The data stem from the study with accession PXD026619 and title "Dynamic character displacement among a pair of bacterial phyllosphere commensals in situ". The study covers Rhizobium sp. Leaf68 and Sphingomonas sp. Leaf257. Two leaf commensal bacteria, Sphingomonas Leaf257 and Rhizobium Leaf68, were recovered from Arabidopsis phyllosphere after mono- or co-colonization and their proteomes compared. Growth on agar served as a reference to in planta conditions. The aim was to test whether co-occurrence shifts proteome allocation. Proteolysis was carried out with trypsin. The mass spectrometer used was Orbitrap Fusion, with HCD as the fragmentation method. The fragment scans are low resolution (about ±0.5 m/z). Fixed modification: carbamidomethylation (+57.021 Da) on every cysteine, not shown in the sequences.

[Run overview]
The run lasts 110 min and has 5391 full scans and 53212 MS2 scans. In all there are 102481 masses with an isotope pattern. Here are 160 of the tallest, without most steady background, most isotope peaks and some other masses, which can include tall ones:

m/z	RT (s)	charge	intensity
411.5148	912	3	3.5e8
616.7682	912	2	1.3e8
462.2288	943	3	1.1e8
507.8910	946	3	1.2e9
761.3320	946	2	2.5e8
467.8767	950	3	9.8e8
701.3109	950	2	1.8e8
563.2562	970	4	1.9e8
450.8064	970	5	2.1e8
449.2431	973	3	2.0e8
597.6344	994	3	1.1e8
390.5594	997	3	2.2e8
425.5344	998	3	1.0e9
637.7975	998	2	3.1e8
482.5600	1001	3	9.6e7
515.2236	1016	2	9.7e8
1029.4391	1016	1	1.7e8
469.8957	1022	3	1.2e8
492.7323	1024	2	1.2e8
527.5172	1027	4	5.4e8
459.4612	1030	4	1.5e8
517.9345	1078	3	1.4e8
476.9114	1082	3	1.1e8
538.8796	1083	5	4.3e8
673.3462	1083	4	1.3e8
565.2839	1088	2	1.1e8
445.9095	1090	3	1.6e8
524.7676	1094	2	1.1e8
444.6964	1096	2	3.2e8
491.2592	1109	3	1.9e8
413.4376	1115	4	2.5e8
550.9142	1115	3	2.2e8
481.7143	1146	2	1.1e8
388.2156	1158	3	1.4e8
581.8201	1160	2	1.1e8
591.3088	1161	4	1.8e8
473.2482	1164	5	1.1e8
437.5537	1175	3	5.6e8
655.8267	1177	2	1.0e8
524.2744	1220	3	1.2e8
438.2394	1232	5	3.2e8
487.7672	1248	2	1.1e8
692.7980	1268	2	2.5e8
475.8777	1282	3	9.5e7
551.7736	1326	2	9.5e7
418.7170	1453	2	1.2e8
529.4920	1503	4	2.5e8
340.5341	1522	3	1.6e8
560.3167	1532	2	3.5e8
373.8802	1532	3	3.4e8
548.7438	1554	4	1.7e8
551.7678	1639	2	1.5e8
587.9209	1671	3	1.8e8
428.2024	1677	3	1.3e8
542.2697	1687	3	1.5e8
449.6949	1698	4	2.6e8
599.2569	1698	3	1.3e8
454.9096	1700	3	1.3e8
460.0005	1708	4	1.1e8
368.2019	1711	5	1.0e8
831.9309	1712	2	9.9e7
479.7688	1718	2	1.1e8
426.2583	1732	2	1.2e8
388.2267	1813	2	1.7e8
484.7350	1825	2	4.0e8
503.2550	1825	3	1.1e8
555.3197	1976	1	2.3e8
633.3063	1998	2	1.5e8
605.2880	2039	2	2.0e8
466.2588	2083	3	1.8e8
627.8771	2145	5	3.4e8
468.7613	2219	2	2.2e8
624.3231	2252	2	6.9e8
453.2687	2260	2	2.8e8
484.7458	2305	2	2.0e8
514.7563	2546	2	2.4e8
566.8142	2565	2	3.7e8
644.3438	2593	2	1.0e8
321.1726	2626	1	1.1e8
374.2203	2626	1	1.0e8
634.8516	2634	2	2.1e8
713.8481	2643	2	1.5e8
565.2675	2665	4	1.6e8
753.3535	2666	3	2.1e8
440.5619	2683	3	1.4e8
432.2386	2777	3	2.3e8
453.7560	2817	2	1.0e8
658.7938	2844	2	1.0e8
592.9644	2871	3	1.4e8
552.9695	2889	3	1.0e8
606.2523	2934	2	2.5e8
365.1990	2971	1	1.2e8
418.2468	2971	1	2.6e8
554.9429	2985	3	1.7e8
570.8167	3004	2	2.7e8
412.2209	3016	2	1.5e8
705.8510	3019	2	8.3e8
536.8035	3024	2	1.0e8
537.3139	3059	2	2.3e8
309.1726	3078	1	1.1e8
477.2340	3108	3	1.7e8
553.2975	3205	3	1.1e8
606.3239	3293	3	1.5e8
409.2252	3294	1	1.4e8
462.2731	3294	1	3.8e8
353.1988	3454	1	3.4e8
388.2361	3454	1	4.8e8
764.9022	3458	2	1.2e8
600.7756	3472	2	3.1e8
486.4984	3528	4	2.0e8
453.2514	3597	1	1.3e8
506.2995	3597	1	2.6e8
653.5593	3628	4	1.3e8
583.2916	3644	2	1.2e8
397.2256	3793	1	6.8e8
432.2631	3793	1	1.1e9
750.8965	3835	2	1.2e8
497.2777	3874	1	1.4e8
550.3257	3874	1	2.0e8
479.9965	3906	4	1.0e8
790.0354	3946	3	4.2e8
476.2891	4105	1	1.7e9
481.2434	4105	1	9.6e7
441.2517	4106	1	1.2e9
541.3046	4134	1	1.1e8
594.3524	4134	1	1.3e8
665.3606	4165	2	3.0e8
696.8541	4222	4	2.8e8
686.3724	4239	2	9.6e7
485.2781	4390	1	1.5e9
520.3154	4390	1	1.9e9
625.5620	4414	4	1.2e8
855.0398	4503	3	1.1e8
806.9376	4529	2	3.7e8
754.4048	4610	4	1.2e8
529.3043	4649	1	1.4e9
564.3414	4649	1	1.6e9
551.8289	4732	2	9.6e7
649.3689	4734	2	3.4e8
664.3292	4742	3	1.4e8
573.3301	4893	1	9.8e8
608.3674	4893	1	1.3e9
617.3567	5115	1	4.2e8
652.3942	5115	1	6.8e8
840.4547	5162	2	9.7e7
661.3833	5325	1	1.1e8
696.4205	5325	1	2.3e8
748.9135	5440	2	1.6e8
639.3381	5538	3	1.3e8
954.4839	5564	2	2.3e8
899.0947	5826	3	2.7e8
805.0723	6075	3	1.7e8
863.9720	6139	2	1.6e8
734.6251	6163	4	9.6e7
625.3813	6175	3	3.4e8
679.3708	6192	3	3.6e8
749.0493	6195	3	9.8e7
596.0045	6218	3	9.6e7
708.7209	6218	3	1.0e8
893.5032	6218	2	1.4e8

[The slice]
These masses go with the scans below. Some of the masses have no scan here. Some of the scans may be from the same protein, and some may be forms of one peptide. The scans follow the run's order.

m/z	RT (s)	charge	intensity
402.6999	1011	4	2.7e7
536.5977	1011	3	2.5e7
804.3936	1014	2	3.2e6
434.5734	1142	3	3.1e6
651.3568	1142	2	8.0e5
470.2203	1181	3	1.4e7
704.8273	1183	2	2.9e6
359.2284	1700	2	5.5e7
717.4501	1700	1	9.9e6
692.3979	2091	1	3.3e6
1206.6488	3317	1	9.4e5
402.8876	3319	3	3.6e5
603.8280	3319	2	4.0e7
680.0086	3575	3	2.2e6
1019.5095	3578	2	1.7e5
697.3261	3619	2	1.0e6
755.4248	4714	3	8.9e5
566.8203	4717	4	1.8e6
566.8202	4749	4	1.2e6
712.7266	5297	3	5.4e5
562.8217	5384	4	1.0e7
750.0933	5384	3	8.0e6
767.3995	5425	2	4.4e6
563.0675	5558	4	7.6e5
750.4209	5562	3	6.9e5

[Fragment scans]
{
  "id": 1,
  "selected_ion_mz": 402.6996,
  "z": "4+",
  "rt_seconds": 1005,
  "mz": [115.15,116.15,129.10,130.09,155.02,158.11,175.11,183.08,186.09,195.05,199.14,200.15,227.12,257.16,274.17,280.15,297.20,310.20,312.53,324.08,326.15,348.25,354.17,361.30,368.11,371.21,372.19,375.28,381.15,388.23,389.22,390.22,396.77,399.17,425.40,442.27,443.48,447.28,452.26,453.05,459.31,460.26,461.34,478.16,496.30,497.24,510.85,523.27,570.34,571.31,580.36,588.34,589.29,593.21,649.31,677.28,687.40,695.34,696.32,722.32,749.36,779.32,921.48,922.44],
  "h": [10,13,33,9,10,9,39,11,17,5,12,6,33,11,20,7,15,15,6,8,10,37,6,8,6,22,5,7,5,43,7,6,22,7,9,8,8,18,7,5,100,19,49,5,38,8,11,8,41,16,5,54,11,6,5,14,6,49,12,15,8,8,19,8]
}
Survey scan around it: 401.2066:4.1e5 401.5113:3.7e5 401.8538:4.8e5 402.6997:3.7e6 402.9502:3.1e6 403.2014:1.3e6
Explained peaks:
y1 +R 175.11
y2 +V 274.17
y3 +N 388.23
y4 +A 459.31
y5 +E 588.34
y6 +V 687.40
b3 +AKG 257.16
b3 2+ 129.10
b5 +EH 523.27
b6 +G 580.36
b7 +D 695.34
b7 2+ 348.25
b8 2+ +P 396.77
b9 +E 921.48
b9 2+ 461.34
b10 2+ +V 510.85
y1-NH3 158.11
y3-NH3 371.21
y4-NH3 442.27
y5-H2O 570.34
b2-NH3 183.08
b7-H2O 677.28
b9-H2O 2+ 452.26
y3-NH3 isotope 372.19
y3 isotope 389.22
y4 isotope 460.26
y5 isotope 589.29
b7 isotope 696.32
b9 isotope 922.44
Plausible peptides:
1. AKGEHGDPEVEANVR	confident, 99%
From: Serine hydroxymethyltransferase (glyA, A0A7Y7QY00, Sphingomonas sanguinis)

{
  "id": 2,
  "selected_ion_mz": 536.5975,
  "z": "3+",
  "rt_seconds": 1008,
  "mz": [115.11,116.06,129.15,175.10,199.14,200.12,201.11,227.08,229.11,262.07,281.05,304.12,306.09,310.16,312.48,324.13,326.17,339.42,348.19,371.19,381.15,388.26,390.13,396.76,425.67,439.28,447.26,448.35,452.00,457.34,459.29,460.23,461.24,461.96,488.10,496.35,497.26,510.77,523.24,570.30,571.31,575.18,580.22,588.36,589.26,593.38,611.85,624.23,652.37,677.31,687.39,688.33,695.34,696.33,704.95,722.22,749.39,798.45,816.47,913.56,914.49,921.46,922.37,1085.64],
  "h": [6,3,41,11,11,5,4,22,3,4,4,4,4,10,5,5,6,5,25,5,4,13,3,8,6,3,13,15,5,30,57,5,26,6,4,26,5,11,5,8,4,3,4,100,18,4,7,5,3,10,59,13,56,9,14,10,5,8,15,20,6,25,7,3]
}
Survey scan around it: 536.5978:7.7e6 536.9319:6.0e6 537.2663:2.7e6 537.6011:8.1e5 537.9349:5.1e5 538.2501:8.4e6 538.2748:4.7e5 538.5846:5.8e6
The same neutral mass as scan 1, in a different charge state and at about the same time. Recurring here: that scan's b9, b9 2+, b10 2+, y1, y3, y4, y5 and y6.
Explained peaks:
y1 +R 175.10
y3 +NV 388.26
y4 +A 459.29
y5 +E 588.36
y6 +V 687.39
y7 +E 816.47
y8 +P 913.56
y8 2+ 457.34
y10 +GD 1085.64
y11 2+ +H 611.85
y13 2+ +GE 704.95
b3 2+ +AKG 129.15
b5 +EH 523.24
b6 +G 580.22
b7 +D 695.34
b7 2+ 348.19
b8 2+ +P 396.76
b9 +E 921.46
b9 2+ 461.24
b10 2+ +V 510.77
y3-NH3 371.19
y5-H2O 570.30
y7-H2O 798.45
y8-H2O 2+ 448.35
b7-H2O 677.31
a3 229.11
y4 isotope 460.23
y5 isotope 589.26
y6 isotope 688.33
b7 isotope 696.33
y8 isotope 914.49
b9 isotope 922.37
Plausible peptides:
1. AKGEHGDPEVEANVR	confident, 99%
From: Serine hydroxymethyltransferase (glyA, A0A7Y7QY00, Sphingomonas sanguinis)

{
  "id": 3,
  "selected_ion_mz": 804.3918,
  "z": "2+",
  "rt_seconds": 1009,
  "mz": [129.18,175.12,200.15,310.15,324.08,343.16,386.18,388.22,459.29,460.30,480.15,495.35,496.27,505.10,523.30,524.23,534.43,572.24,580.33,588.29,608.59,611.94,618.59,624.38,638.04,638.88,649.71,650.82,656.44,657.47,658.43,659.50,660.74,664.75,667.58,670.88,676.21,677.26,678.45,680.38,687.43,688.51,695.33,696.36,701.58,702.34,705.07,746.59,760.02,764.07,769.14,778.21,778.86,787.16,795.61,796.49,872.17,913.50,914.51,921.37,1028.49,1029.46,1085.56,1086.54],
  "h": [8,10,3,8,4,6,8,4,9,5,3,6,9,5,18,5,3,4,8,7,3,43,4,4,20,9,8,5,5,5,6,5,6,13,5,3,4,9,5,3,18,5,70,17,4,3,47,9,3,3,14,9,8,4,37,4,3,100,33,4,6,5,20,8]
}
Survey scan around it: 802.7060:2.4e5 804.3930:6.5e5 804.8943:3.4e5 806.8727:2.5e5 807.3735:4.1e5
Same neutral mass as scan 1, in a different charge state and at about the same time. Recurring here: that scan's b6, b7, b9, y1, y3, y4, y5 and y6.
Explained peaks:
y1 +R 175.12
y3 +NV 388.22
y4 +A 459.29
y5 +E 588.29
y6 +V 687.43
y8 +PE 913.50
y9 +D 1028.49
y10 +G 1085.56
y11 2+ +H 611.94
y13 2+ +GE 705.07
y14 2+ +K 769.14
b2 +AK 200.15
b4 +GE 386.18
b5 +H 523.30
b6 +G 580.33
b7 +D 695.33
b9 +PE 921.37
b7-H2O 677.26
a5 495.35
p-H2O 2+ 795.61
b5 isotope 524.23
y6 isotope 688.51
b7 isotope 696.36
y8 isotope 914.51
y9 isotope 1029.46
y10 isotope 1086.54
Plausible peptides:
1. AKGEHGDPEVEANVR	confident, 99%
From: Serine hydroxymethyltransferase (glyA, A0A7Y7QY00, Sphingomonas sanguinis)

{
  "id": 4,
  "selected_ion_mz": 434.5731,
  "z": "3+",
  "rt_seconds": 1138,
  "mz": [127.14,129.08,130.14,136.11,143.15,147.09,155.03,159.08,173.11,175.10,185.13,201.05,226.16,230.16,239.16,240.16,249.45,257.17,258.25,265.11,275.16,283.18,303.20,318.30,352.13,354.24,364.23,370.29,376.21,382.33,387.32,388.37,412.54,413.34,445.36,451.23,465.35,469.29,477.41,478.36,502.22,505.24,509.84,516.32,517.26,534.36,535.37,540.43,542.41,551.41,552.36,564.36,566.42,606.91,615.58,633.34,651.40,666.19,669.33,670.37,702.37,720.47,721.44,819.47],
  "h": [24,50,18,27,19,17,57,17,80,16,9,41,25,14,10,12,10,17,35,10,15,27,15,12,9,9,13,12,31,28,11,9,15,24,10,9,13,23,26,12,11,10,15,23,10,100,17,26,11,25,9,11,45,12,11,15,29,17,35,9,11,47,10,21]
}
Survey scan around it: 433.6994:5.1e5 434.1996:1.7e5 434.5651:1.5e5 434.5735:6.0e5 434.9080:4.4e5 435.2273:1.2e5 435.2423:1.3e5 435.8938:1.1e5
Explained peaks:
y1 +K 147.09
y2 +Q 275.16
y3 +T 376.21
y4 +T 477.41
y5 +G 534.36
y6 +V 633.34
y7 +S 720.47
y8 +V 819.47
y11 2+ +GPK 551.41
b2 +AE 201.05
b3 +G 258.25
b7 669.33
b9 2+ +VG 413.34
y1-H2O 129.08
y5-H2O 516.32
b3-H2O 240.16
a2 173.11
a3 230.16
b5-H2O or y9-H2O 2+ 465.35
y5-H2O isotope 517.26
y5 isotope 535.37
b7 isotope 670.37
y7 isotope 721.44
Plausible peptides:
1. AEGPKVSVGTTQK	confident, 99%
From: Uncharacterized protein (HKX05_12580, A0A147J330, Sphingomonas sanguinis)

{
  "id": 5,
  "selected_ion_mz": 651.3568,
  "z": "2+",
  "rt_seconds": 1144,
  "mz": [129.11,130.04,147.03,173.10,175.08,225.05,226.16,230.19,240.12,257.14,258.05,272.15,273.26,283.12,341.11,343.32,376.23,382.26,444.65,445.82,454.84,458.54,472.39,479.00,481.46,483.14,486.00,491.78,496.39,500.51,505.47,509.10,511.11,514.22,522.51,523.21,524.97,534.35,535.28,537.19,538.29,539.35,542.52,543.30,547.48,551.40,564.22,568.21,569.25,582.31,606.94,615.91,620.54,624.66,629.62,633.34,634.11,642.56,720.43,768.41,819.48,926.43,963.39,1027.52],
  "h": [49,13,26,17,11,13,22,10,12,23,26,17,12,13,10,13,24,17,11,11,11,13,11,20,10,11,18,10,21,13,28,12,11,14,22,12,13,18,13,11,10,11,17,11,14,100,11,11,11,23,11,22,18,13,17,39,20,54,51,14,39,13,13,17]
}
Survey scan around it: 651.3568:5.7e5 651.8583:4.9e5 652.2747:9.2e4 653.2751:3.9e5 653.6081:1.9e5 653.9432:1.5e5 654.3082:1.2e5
The same neutral mass as scan 4, in a different charge state and at about the same time. The peaks in common include scan 4's b3, y1, y3, y5, y6, y7, y8 and y11 2+.
Explained peaks:
y1 +K 147.03
y3 +TQ 376.23
y5 +GT 534.35
y6 +V 633.34
y7 +S 720.43
y8 +V 819.48
y11 2+ +GPK 551.40
y12 2+ +E 615.91
b3 +AEG 258.05
b5 +PK 483.14
b6 +V 582.31
b8 +SV 768.41
b10 +GT 926.43
b11 +T 1027.52
y1-H2O 129.11
y2-H2O 257.14
b3-H2O 240.12
b6-H2O 564.22
a2 173.10
a3 230.19
p-H2O 2+ 642.56
Plausible peptides:
1. AEGPKVSVGTTQK	confident, 99%
From: Uncharacterized protein (HKX05_12580, A0A147J330, Sphingomonas sanguinis)

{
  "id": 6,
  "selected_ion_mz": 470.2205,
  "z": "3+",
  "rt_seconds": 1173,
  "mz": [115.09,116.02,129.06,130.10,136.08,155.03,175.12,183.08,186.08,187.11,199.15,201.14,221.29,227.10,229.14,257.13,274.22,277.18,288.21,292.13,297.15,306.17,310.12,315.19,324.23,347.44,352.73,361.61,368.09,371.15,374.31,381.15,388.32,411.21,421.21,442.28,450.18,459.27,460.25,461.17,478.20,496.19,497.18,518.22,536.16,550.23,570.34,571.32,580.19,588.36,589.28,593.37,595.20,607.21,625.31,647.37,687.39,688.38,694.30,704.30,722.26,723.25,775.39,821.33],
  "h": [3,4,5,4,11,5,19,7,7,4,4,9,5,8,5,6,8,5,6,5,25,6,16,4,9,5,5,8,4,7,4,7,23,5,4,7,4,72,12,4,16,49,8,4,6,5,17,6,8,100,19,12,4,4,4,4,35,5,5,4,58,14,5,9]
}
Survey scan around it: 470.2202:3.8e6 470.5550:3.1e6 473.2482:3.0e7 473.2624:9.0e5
Against scan 3, this peptide measures about 199.13 Da lighter. The peaks in common include scan 3's y1, y3, y4, y5 and y6. Shifted by that mass: scan 3's b5 to 324.23 (b3 here), b6 to 381.15 (b4 here), b7 to 496.19 (b5 here), b9 to 722.26 (b7 here).
Explained peaks:
y1 +R 175.12
y2 +V 274.22
y3 +N 388.32
y4 +A 459.27
y5 +E 588.36
y6 +V 687.39
b3 +GEH 324.23
b4 +G 381.15
b5 +D 496.19
b6 +P 593.37
b6 2+ 297.15
b7 +E 722.26
b7 2+ 361.61
b8 +V 821.33
b8 2+ 411.21
y2-NH3 257.13
y4-NH3 442.28
y5-H2O 570.34
b3-H2O 306.17
b5-H2O 478.20
b7-H2O 704.30
y4 isotope 460.25
b5 isotope 497.18
y5 isotope 589.28
y6 isotope 688.38
b7 isotope 723.25
Plausible peptides:
1. GEHGDPEVEANVR	confident, 99%
From: Serine hydroxymethyltransferase (glyA, A0A7Y7QY00, Sphingomonas sanguinis)

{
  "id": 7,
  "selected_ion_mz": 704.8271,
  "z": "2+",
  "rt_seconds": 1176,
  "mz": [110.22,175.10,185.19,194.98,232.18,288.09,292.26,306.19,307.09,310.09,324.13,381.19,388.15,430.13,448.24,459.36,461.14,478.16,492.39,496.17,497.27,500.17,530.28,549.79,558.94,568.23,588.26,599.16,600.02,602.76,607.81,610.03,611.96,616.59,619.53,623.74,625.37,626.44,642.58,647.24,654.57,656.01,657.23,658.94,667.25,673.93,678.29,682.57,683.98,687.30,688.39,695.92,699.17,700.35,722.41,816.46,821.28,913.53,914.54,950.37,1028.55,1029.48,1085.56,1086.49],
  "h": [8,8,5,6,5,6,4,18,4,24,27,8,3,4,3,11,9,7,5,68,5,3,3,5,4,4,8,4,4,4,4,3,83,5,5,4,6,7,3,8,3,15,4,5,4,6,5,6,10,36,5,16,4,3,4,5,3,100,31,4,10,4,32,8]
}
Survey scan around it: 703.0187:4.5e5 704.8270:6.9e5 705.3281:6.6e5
Same neutral mass as scan 6, in a different charge state and at about the same time. Recurring here: scan 6's b5, b7, b8, y1, y3, y4, y5 and y6.
Explained peaks:
y1 +R 175.10
y3 +NV 388.15
y4 +A 459.36
y5 +E 588.26
y6 +V 687.30
y7 +E 816.46
y8 +P 913.53
y9 +D 1028.55
y10 +G 1085.56
y11 2+ +H 611.96
b3 +GEH 324.13
b4 +G 381.19
b5 +D 496.17
b7 +PE 722.41
b8 +V 821.28
b9 +E 950.37
b3-H2O 306.19
b5-H2O 478.16
p-H2O 2+ 695.92
immonium H 110.22
b5 isotope 497.27
y6 isotope 688.39
y8 isotope 914.54
y9 isotope 1029.48
y10 isotope 1086.49
Plausible peptides:
1. GEHGDPEVEANVR	confident, 99%
From: Serine hydroxymethyltransferase (glyA, A0A7Y7QY00, Sphingomonas sanguinis)

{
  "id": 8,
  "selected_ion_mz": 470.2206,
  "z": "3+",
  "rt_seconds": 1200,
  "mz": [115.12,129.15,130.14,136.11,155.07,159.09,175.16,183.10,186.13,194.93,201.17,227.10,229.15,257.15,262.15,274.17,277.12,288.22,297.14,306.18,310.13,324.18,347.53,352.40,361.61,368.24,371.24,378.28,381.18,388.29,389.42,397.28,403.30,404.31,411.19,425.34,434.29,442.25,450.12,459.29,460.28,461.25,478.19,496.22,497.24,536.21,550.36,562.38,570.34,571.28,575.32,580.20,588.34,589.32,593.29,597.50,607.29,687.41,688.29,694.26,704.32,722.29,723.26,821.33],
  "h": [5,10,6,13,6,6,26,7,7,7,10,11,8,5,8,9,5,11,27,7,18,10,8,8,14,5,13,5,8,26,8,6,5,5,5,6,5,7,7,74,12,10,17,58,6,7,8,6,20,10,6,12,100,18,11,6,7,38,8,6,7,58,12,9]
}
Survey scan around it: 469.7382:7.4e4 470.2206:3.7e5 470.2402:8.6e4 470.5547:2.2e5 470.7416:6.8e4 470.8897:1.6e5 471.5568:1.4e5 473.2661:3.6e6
The same precursor as scan 6 and at about the same time. Shared peaks include scan 6's b8, b8 2+, y1, y2, y3, y4, y5 and y6.
Explained peaks:
y1 +R 175.16
y2 +V 274.17
y3 +N 388.29
y4 +A 459.29
y5 +E 588.34
y6 +V 687.41
b3 +GEH 324.18
b4 +G 381.18
b5 +D 496.22
b6 +P 593.29
b6 2+ 297.14
b7 +E 722.29
b7 2+ 361.61
b8 +V 821.33
b8 2+ 411.19
y3-NH3 371.24
y4-NH3 442.25
y5-H2O 570.34
b3-H2O 306.18
b5-H2O 478.19
b6-H2O 2+ 288.22
b7-H2O 704.32
a2 159.09
y3 isotope 389.42
y4 isotope 460.28
b5 isotope 497.24
y5 isotope 589.32
y6 isotope 688.29
b7 isotope 723.26
Plausible peptides:
1. GEHGDPEVEANVR	confident, 99%
From: Serine hydroxymethyltransferase (glyA, A0A7Y7QY00, Sphingomonas sanguinis)

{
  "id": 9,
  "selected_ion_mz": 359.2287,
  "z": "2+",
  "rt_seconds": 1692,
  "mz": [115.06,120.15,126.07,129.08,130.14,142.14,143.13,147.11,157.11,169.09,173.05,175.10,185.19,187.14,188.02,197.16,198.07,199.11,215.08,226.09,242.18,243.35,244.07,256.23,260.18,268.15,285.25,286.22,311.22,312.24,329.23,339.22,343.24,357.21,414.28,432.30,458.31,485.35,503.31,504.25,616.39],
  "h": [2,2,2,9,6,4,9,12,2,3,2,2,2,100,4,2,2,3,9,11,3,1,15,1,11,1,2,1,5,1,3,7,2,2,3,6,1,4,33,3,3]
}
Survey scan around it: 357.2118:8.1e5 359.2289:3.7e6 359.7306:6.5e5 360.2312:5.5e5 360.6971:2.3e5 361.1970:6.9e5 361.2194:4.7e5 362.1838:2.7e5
Explained peaks:
y1 +K 147.11
y2 +L 260.18
y4 +AT 432.30
y5 +A 503.31
y6 +L 616.39
b2 +TL 215.08
b4 +AA 357.21
y1-H2O 129.08
y2-H2O 242.18
y3-H2O 343.24
y4-H2O 414.28
y5-H2O 485.35
b4-H2O 339.22
a2 187.14
a4 329.23
y5 isotope 504.25
Plausible peptides:
1. TLAATLK	probable, 95%
From: Serine hydroxymethyltransferase (glyA, A0A7Y7QY00, Sphingomonas sanguinis)

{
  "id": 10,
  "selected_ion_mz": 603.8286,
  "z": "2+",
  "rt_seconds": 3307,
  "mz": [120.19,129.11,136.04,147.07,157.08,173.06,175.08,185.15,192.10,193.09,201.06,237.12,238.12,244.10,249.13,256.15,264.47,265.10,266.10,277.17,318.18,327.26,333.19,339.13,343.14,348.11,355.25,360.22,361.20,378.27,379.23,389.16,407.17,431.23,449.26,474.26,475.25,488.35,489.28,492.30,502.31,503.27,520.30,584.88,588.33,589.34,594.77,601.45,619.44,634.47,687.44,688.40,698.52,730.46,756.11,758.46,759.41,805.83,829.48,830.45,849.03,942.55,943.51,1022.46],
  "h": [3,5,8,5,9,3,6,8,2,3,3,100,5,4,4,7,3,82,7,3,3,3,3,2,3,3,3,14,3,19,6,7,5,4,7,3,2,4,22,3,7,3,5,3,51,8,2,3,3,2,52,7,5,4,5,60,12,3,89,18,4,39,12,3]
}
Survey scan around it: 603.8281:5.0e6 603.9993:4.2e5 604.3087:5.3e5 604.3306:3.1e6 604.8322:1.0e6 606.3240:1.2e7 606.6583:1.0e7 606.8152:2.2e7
Explained peaks:
y1 +R 175.08
y4 +ENA 489.28
y5 +V 588.33
y6 +V 687.44
y7 +A 758.46
y8 +A 829.48
y9 +I 942.55
b2 +TY 265.10
b3 +I 378.27
b4 +A 449.26
b5 +A 520.30
b6 +V 619.44
y1-H2O 157.08
b4-H2O 431.23
b5-H2O 502.31
b6-H2O 601.45
a2 237.12
a5 492.30
y3 or b3-H2O 360.22
immonium Y 136.04
b3 isotope 379.23
b5-H2O isotope 503.27
y5 isotope 589.34
y6 isotope 688.40
y7 isotope 759.41
y8 isotope 830.45
Plausible peptides:
1. TYIAAVVENAR	confident, 99%
From: Serine hydroxymethyltransferase (glyA, A0A7Y7QY00, Sphingomonas sanguinis)

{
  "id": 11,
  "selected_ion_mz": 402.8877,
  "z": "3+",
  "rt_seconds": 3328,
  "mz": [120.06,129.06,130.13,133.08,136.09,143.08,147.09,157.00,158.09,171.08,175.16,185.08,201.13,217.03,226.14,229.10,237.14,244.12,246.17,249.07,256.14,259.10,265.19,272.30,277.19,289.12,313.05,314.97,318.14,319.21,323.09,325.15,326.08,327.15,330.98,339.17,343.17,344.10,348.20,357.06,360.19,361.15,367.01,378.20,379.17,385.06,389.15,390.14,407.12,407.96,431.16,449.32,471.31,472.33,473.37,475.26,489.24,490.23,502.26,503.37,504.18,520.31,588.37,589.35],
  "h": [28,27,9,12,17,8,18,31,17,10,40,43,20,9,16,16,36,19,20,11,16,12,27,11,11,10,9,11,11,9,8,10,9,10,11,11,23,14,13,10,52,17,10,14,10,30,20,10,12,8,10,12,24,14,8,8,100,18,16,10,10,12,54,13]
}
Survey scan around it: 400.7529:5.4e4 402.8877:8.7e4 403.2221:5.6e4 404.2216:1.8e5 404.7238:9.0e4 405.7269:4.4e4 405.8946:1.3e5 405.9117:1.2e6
The same neutral mass as scan 10, at another charge and at about the same time. Shared peaks include that scan's b2, b3, b4, b5, y1, y4 and y5.
Explained peaks:
y1 +R 175.16
y2 +A 246.17
y3 +N 360.19
y4 +E 489.24
y5 +V 588.37
b2 +TY 265.19
b3 +I 378.20
b4 +A 449.32
b5 +A 520.31
y3-NH3 343.17
a2 237.14
immonium Y 136.09
y3 isotope 361.15
y4 isotope 490.23
y5 isotope 589.35
Plausible peptides:
1. TYIAAVVENAR	confident, 99%
From: Serine hydroxymethyltransferase (glyA, A0A7Y7QY00, Sphingomonas sanguinis)

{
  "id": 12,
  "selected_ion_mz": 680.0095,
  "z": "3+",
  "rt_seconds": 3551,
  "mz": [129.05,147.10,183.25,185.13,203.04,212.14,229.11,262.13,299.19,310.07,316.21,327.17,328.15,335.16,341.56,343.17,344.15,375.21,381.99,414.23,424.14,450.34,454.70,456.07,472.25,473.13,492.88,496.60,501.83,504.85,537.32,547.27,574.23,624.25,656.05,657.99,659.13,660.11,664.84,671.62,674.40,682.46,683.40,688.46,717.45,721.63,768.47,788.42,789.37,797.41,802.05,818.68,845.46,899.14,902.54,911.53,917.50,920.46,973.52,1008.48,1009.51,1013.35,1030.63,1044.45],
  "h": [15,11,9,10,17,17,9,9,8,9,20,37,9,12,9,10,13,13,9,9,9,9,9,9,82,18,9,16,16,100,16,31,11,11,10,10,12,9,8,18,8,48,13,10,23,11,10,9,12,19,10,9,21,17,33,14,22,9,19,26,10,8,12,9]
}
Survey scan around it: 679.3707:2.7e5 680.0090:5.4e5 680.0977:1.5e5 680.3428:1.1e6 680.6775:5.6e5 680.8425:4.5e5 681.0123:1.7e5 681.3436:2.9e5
Explained peaks:
y1 +K 147.10
y3 +PM 375.21
y4 +P 472.25
y6 +PL 682.46
y7 +D 797.41
y8 +N 911.53
y9 +P 1008.48
y9 2+ 504.85
y14 2+ 768.47
y16 2+ +TC 899.14
b2 +AG 129.05
b4 +IT 343.17
b9 917.50
b9-H2O 2+ 450.34
y4 isotope 473.13
y6 isotope 683.40
y9 isotope 1009.51
Plausible peptides:
1. AGITCNKN[Deamidated]GIPNDPLPPMK	likely, 80%
2. AGITCN[Deamidated]KNGIPNDPLPPMK	unlikely, 15%
The doubt is over which residue is modified.
From: Serine hydroxymethyltransferase (glyA, A0A7Y7QY00, Sphingomonas sanguinis)

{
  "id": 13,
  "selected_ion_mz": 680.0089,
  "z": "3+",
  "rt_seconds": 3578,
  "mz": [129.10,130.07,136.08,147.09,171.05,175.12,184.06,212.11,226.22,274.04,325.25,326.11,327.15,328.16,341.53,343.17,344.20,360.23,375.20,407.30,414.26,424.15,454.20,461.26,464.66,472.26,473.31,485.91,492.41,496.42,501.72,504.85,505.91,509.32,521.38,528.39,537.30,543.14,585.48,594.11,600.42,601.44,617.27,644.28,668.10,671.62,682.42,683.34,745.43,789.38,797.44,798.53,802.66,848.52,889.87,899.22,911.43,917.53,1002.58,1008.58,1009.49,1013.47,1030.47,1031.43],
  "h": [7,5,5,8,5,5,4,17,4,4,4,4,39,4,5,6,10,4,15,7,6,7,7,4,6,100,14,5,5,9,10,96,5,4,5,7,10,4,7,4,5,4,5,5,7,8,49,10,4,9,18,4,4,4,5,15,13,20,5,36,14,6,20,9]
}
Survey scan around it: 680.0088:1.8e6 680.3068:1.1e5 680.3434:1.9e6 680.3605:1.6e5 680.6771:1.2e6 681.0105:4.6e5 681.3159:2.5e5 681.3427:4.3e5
Explained peaks:
y1 +K 147.09
y3 +PM 375.20
y4 +P 472.26
y5 +L 585.48
y6 +P 682.42
y7 +D 797.44
y8 +N 911.43
y9 +P 1008.58
y9 2+ 504.85
y15 2+ 848.52
y16 2+ +T 899.22
b4 343.17
b6 +CN 617.27
b7 +K 745.43
b9 +N[Deamidated]G 917.53
b10 +I 1030.47
b4-H2O 325.25
b10-NH3 1013.47
y4 isotope 473.31
y6 isotope 683.34
y7 isotope 798.53
y9 isotope 1009.49
b10 isotope 1031.43
Plausible peptides:
1. AGITCNKN[Deamidated]GIPNDPLPPMK	probable, 90%
2. AGITCN[Deamidated]KNGIPNDPLPPMK	unlikely, 5%
The doubt is over which residue is modified.
From: Serine hydroxymethyltransferase (glyA, A0A7Y7QY00, Sphingomonas sanguinis)

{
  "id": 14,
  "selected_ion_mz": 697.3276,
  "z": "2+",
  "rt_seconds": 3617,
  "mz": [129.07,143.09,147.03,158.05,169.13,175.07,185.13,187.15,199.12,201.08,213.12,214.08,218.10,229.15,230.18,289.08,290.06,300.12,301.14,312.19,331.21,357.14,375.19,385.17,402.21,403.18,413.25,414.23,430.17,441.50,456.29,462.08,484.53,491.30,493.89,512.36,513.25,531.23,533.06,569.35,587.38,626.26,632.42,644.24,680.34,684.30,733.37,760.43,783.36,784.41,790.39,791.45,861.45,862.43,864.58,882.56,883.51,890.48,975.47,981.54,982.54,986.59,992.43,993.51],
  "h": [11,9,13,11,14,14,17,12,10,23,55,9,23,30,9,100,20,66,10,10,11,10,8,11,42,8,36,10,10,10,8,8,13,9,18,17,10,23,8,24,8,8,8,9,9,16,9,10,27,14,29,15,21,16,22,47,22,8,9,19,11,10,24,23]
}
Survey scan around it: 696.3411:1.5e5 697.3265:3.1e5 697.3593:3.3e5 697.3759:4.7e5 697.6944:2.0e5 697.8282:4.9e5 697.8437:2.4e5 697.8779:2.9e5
Explained peaks:
y1 +K 147.03
y2 +A 218.10
y3 +I 331.21
y4 +A 402.21
y5 +E 531.23
y7 +ND 760.43
y8 +T 861.45
y9 +M 992.43
b2 +[Carbamyl]-GG 158.05
b3 +M 289.08
b5 +IM 533.06
y1-H2O 129.07
y2-NH3 201.08
y4 isotope 403.18
Plausible peptides:
1. [Carbamyl]-GGMIMTNDEAIAK	probable, 85%
2. none of these	unlikely, 15%
From: Serine hydroxymethyltransferase (glyA, A0A7Y7QY00, Sphingomonas sanguinis)

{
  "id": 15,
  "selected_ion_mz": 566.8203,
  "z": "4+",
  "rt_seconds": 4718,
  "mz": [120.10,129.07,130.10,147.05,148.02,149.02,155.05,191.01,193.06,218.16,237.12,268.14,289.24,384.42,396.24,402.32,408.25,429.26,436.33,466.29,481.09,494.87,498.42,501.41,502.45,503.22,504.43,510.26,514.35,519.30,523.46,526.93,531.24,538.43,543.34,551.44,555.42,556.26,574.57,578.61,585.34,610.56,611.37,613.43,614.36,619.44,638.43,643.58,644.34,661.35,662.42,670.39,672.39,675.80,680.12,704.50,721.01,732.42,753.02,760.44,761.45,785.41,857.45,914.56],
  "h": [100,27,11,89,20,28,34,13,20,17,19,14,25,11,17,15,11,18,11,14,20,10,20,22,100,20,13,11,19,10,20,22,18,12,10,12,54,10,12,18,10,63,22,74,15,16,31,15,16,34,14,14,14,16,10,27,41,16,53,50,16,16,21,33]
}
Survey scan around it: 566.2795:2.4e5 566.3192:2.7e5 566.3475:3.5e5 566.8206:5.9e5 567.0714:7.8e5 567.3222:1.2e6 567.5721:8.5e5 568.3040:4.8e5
Explained peaks:
y1 +K 147.05
y2 +A 218.16
y3 +A 289.24
y4 +I 402.32
y5 +V 501.41
y6 +H 638.43
y7 +M[Oxidation] 785.41
y9 2+ +PL 498.42
y10 2+ +G 526.93
y11 2+ +G 555.42
y12 2+ +Q 619.44
y14 2+ +GL 704.50
y15 2+ +P 753.02
y15 3+ 502.45
b5 514.35
b6 +V 613.43
b7 +F 760.44
b8 +P 857.45
b8 2+ 429.26
b9 +G 914.56
b11 2+ +LQ 578.61
immonium F 120.10
b6 isotope 614.36
b7 isotope 761.45
Plausible peptides:
1. KINSAVFPGLQGGPLM[Oxidation]HVIAAK	confident, 99%
From: Serine hydroxymethyltransferase (glyA, A0A7Y7QY00, Sphingomonas sanguinis)

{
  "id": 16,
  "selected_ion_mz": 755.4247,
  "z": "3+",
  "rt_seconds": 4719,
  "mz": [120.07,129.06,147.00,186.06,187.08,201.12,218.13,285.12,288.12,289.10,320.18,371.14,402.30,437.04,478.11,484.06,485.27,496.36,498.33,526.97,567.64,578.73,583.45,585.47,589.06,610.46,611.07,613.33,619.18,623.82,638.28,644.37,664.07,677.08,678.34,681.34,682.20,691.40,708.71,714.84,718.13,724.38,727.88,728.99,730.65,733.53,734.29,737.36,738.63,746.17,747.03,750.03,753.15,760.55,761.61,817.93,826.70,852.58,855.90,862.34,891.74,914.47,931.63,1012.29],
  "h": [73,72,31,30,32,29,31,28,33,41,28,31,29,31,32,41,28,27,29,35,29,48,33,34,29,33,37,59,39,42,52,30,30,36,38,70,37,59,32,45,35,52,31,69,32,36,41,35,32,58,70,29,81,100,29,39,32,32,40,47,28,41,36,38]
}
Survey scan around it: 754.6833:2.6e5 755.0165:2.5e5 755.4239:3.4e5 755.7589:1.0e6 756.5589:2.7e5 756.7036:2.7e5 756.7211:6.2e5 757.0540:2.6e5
The same neutral mass as scan 15, in a different charge state and at about the same time. Recurring here: scan 15's y1, y2, y3, y4, y6, y9 2+, y12 2+ and y15 2+.
Explained peaks:
y1 +K 147.00
y2 +A 218.13
y3 +A 289.10
y4 +I 402.30
y6 +HV 638.28
y6 2+ 320.18
y9 2+ +PLM[Oxidation] 498.33
y12 2+ +QGG 619.18
y15 2+ +PGL 753.15
y16 2+ +F 826.70
y20 2+ 1012.29
b6 613.33
b7 +F 760.55
b9 +PG 914.47
b17 3+ 589.06
y2-NH3 201.12
b5-H2O 496.36
immonium F 120.07
b7 isotope 761.61
Plausible peptides:
1. KINSAVFPGLQGGPLM[Oxidation]HVIAAK	confident, 99%
From: Serine hydroxymethyltransferase (glyA, A0A7Y7QY00, Sphingomonas sanguinis)

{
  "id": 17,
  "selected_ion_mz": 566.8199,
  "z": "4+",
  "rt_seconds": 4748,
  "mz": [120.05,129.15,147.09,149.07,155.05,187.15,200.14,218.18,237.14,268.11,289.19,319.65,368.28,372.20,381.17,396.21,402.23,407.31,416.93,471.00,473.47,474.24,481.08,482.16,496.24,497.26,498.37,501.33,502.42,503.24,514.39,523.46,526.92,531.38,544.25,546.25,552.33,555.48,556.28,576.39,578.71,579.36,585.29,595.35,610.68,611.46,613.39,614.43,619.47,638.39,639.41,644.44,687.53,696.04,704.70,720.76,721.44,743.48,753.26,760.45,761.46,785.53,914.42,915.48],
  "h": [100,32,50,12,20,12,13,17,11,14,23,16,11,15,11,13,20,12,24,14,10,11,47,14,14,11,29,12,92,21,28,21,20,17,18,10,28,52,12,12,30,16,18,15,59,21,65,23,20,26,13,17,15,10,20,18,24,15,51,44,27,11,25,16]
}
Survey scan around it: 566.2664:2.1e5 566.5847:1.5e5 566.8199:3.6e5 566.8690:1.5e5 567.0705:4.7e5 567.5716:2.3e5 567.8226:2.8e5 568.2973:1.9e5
Same precursor as scan 15 and at about the same time. Recurring here: that scan's y7, y9 2+, y10 2+, y11 2+, y12 2+, y14 2+, y15 2+ and y15 3+.
Explained peaks:
y1 +K 147.09
y2 +A 218.18
y3 +A 289.19
y4 +I 402.23
y5 +V 501.33
y6 +H 638.39
y6 2+ 319.65
y7 +M[Oxidation] 785.53
y9 2+ +PL 498.37
y10 2+ +G 526.92
y11 2+ +G 555.48
y12 2+ +Q 619.47
y14 2+ +GL 704.70
y15 2+ +P 753.26
y15 3+ 502.42
b6 613.39
b7 +F 760.45
b9 +PG 914.42
y1-H2O 129.15
y2-H2O 200.14
b5-H2O 496.24
b6-H2O 595.35
b5 or b10 2+ 514.39
immonium F 120.05
b6 isotope 614.43
y6 isotope 639.41
b7 isotope 761.46
b9 isotope 915.48
Plausible peptides:
1. KINSAVFPGLQGGPLM[Oxidation]HVIAAK	confident, 99%
From: Serine hydroxymethyltransferase (glyA, A0A7Y7QY00, Sphingomonas sanguinis)

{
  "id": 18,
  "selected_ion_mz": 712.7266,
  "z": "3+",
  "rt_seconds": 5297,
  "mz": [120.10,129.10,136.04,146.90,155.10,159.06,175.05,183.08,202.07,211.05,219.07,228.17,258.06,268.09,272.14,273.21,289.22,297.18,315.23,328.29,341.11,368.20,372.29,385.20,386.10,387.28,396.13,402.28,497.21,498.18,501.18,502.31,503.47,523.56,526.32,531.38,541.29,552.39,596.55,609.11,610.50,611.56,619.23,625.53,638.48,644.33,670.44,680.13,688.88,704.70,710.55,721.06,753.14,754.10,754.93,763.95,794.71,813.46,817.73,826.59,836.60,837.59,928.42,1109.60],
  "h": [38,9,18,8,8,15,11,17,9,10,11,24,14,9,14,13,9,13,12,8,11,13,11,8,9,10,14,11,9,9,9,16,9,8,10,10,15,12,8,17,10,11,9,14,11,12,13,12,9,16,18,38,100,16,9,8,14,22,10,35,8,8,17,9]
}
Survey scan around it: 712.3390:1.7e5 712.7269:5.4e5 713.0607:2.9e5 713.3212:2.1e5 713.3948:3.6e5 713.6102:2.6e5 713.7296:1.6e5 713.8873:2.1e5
Relative to scan 17, this peptide measures about 128.09 Da lighter. Shared peaks include scan 17's y1, y3, y4, y5, y6, y14 2+ and y15 2+.
Explained peaks:
y1 +K 146.90
y3 +AA 289.22
y4 +I 402.28
y5 +V 501.18
y6 +H 638.48
y11 1109.60
y14 2+ +GLQ 704.70
y15 2+ +P 753.14
y16 2+ +F 826.59
b2 +IN 228.17
b3 +S 315.23
b4 +A 386.10
y1-H2O 129.10
y3-NH3 272.14
y4-NH3 385.20
b2-NH3 211.05
b3-H2O 297.18
b4-H2O 368.20
immonium F 120.10
Plausible peptides:
1. INSAVFPGLQGGPLM[Oxidation]HVIAAK	confident, 99%
From: Serine hydroxymethyltransferase (glyA, A0A7Y7QY00, Sphingomonas sanguinis)

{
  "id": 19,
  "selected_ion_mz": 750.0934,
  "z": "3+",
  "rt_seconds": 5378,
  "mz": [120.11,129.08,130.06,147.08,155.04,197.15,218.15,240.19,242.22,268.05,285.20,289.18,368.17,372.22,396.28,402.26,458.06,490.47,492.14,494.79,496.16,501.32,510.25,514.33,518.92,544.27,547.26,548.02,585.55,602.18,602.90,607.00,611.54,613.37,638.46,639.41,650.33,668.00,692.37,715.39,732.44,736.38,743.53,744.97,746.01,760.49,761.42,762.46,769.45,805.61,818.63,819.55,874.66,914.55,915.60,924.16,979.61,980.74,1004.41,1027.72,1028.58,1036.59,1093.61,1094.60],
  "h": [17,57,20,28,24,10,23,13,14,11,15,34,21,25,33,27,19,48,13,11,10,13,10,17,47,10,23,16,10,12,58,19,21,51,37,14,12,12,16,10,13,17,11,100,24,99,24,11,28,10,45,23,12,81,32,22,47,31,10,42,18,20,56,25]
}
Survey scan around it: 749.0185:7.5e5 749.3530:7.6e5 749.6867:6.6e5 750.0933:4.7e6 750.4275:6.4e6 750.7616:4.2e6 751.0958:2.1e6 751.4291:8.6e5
Relative to scan 17, the neutral mass is about 15.99 Da lighter. The peaks in common include that scan's b7, b9, y1, y2, y3, y4, y5 and y6. Shifted by that mass, divided by the ion's charge: scan 17's y7 to 769.45, y9 2+ to 490.47, y10 2+ to 518.92, y11 2+ to 547.26, y12 2+ to 611.54.
Explained peaks:
y1 +K 147.08
y2 +A 218.15
y3 +A 289.18
y4 +I 402.26
y5 +V 501.32
y6 +H 638.46
y7 +M 769.45
y9 +PL 979.61
y9 2+ 490.47
y10 +G 1036.59
y10 2+ 518.92
y11 +G 1093.61
y11 2+ 547.26
y12 2+ +Q 611.54
y13 2+ +L 668.00
y15 2+ +PG 744.97
y16 2+ +F 818.63
y18 3+ +AV 602.90
b2 +KI 242.22
b5 +NSA 514.33
b6 +V 613.37
b7 +F 760.49
b9 +PG 914.55
b9 2+ 458.06
b10 +L 1027.72
b12 2+ +QG 607.00
b17 2+ 874.66
b18 2+ +V 924.16
y1-H2O 129.08
immonium F 120.11
y6 isotope 639.41
b7 isotope 761.42
b9 isotope 915.60
b10 isotope 1028.58
y11 isotope 1094.60
Plausible peptides:
1. KINSAVFPGLQGGPLMHVIAAK	confident, 99%
From: Serine hydroxymethyltransferase (glyA, A0A7Y7QY00, Sphingomonas sanguinis)

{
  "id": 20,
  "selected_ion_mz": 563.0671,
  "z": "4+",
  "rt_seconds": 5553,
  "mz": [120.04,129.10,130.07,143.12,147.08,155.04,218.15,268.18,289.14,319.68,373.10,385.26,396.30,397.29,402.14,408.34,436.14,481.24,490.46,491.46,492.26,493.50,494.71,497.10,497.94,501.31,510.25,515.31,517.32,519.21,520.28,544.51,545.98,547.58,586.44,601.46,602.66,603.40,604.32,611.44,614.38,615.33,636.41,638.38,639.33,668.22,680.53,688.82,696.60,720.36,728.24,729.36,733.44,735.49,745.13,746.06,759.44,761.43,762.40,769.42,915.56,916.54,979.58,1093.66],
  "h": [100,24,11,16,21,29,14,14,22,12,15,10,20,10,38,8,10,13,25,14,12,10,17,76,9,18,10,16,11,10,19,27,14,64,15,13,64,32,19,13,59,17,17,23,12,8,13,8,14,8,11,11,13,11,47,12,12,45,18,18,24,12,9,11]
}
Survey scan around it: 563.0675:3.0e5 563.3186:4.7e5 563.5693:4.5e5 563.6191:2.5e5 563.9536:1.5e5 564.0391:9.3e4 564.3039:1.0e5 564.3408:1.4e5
Relative to scan 19, this peptide measures about 0.98 Da heavier. Shared peaks include scan 19's y7, y9, y9 2+, y11, y11 2+, y12 2+, y15 2+ and y18 3+.
Explained peaks:
y1 +K 147.08
y2 +A 218.15
y3 +A 289.14
y4 +I 402.14
y5 +V 501.31
y6 +H 638.38
y6 2+ 319.68
y7 +M 769.42
y9 +PL 979.58
y9 2+ 490.46
y11 +GG 1093.66
y11 2+ 547.58
y12 2+ +Q 611.44
y14 2+ +GL 696.60
y15 2+ +P 745.13
y15 3+ 497.10
y18 3+ +AVF 602.66
b5 515.31
b6 +V 614.38
b7 +F 761.43
y1-H2O 129.10
a7 733.44
y4-NH3 or y7 2+ 385.26
b9 or b18-H2O 2+ 915.56
immonium F 120.04
b6 isotope 615.33
y6 isotope 639.33
b7 isotope 762.40
Plausible peptides:
1. KIN[Deamidated]SAVFPGLQGGPLMHVIAAK	probable, 95%
From: Serine hydroxymethyltransferase (glyA, A0A7Y7QY00, Sphingomonas sanguinis)

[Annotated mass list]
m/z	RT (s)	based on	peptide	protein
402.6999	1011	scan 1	AKGEHGDPEVEANVR	glyA
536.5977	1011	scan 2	AKGEHGDPEVEANVR	glyA
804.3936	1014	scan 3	AKGEHGDPEVEANVR	glyA
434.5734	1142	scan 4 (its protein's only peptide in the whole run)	AEGPKVSVGTTQK	Uncharacterized protein (A0A147J330) (rests on one peptide)
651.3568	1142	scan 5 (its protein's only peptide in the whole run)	AEGPKVSVGTTQK	Uncharacterized protein (A0A147J330) (rests on one peptide)
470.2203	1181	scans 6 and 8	GEHGDPEVEANVR	glyA
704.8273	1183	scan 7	GEHGDPEVEANVR	glyA
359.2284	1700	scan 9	TLAATLK	glyA
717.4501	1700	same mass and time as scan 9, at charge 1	TLAATLK	glyA
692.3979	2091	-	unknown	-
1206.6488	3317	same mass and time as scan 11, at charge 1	TYIAAVVENAR	glyA
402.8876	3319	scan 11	TYIAAVVENAR	glyA
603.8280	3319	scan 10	TYIAAVVENAR	glyA
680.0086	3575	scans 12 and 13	AGITCNKN[Deamidated]GIPNDPLPPMK (site uncertain)	glyA
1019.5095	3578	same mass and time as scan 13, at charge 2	AGITCNKN[Deamidated]GIPNDPLPPMK (site uncertain)	glyA
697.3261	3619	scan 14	[Carbamyl]-GGMIMTNDEAIAK	glyA
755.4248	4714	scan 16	KINSAVFPGLQGGPLM[Oxidation]HVIAAK	glyA
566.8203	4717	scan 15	KINSAVFPGLQGGPLM[Oxidation]HVIAAK	glyA
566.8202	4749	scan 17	KINSAVFPGLQGGPLM[Oxidation]HVIAAK	glyA
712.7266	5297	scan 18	INSAVFPGLQGGPLM[Oxidation]HVIAAK	glyA
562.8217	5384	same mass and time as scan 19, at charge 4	KINSAVFPGLQGGPLMHVIAAK	glyA
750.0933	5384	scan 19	KINSAVFPGLQGGPLMHVIAAK	glyA
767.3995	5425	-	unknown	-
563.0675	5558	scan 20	KIN[Deamidated]SAVFPGLQGGPLMHVIAAK	glyA
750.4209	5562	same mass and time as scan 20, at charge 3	KIN[Deamidated]SAVFPGLQGGPLMHVIAAK	glyA

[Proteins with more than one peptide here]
- Scans 1, 2, 3, 6, 7, 8, 9, 10, 11, 12, 13, 14, 15, 16, 17, 18, 19 and 20: 8 peptides of Serine hydroxymethyltransferase (glyA, A0A7Y7QY00, Sphingomonas sanguinis). These scans cover residues 246-280, 294-311, 348-366 and 403-417 of its 432 residues.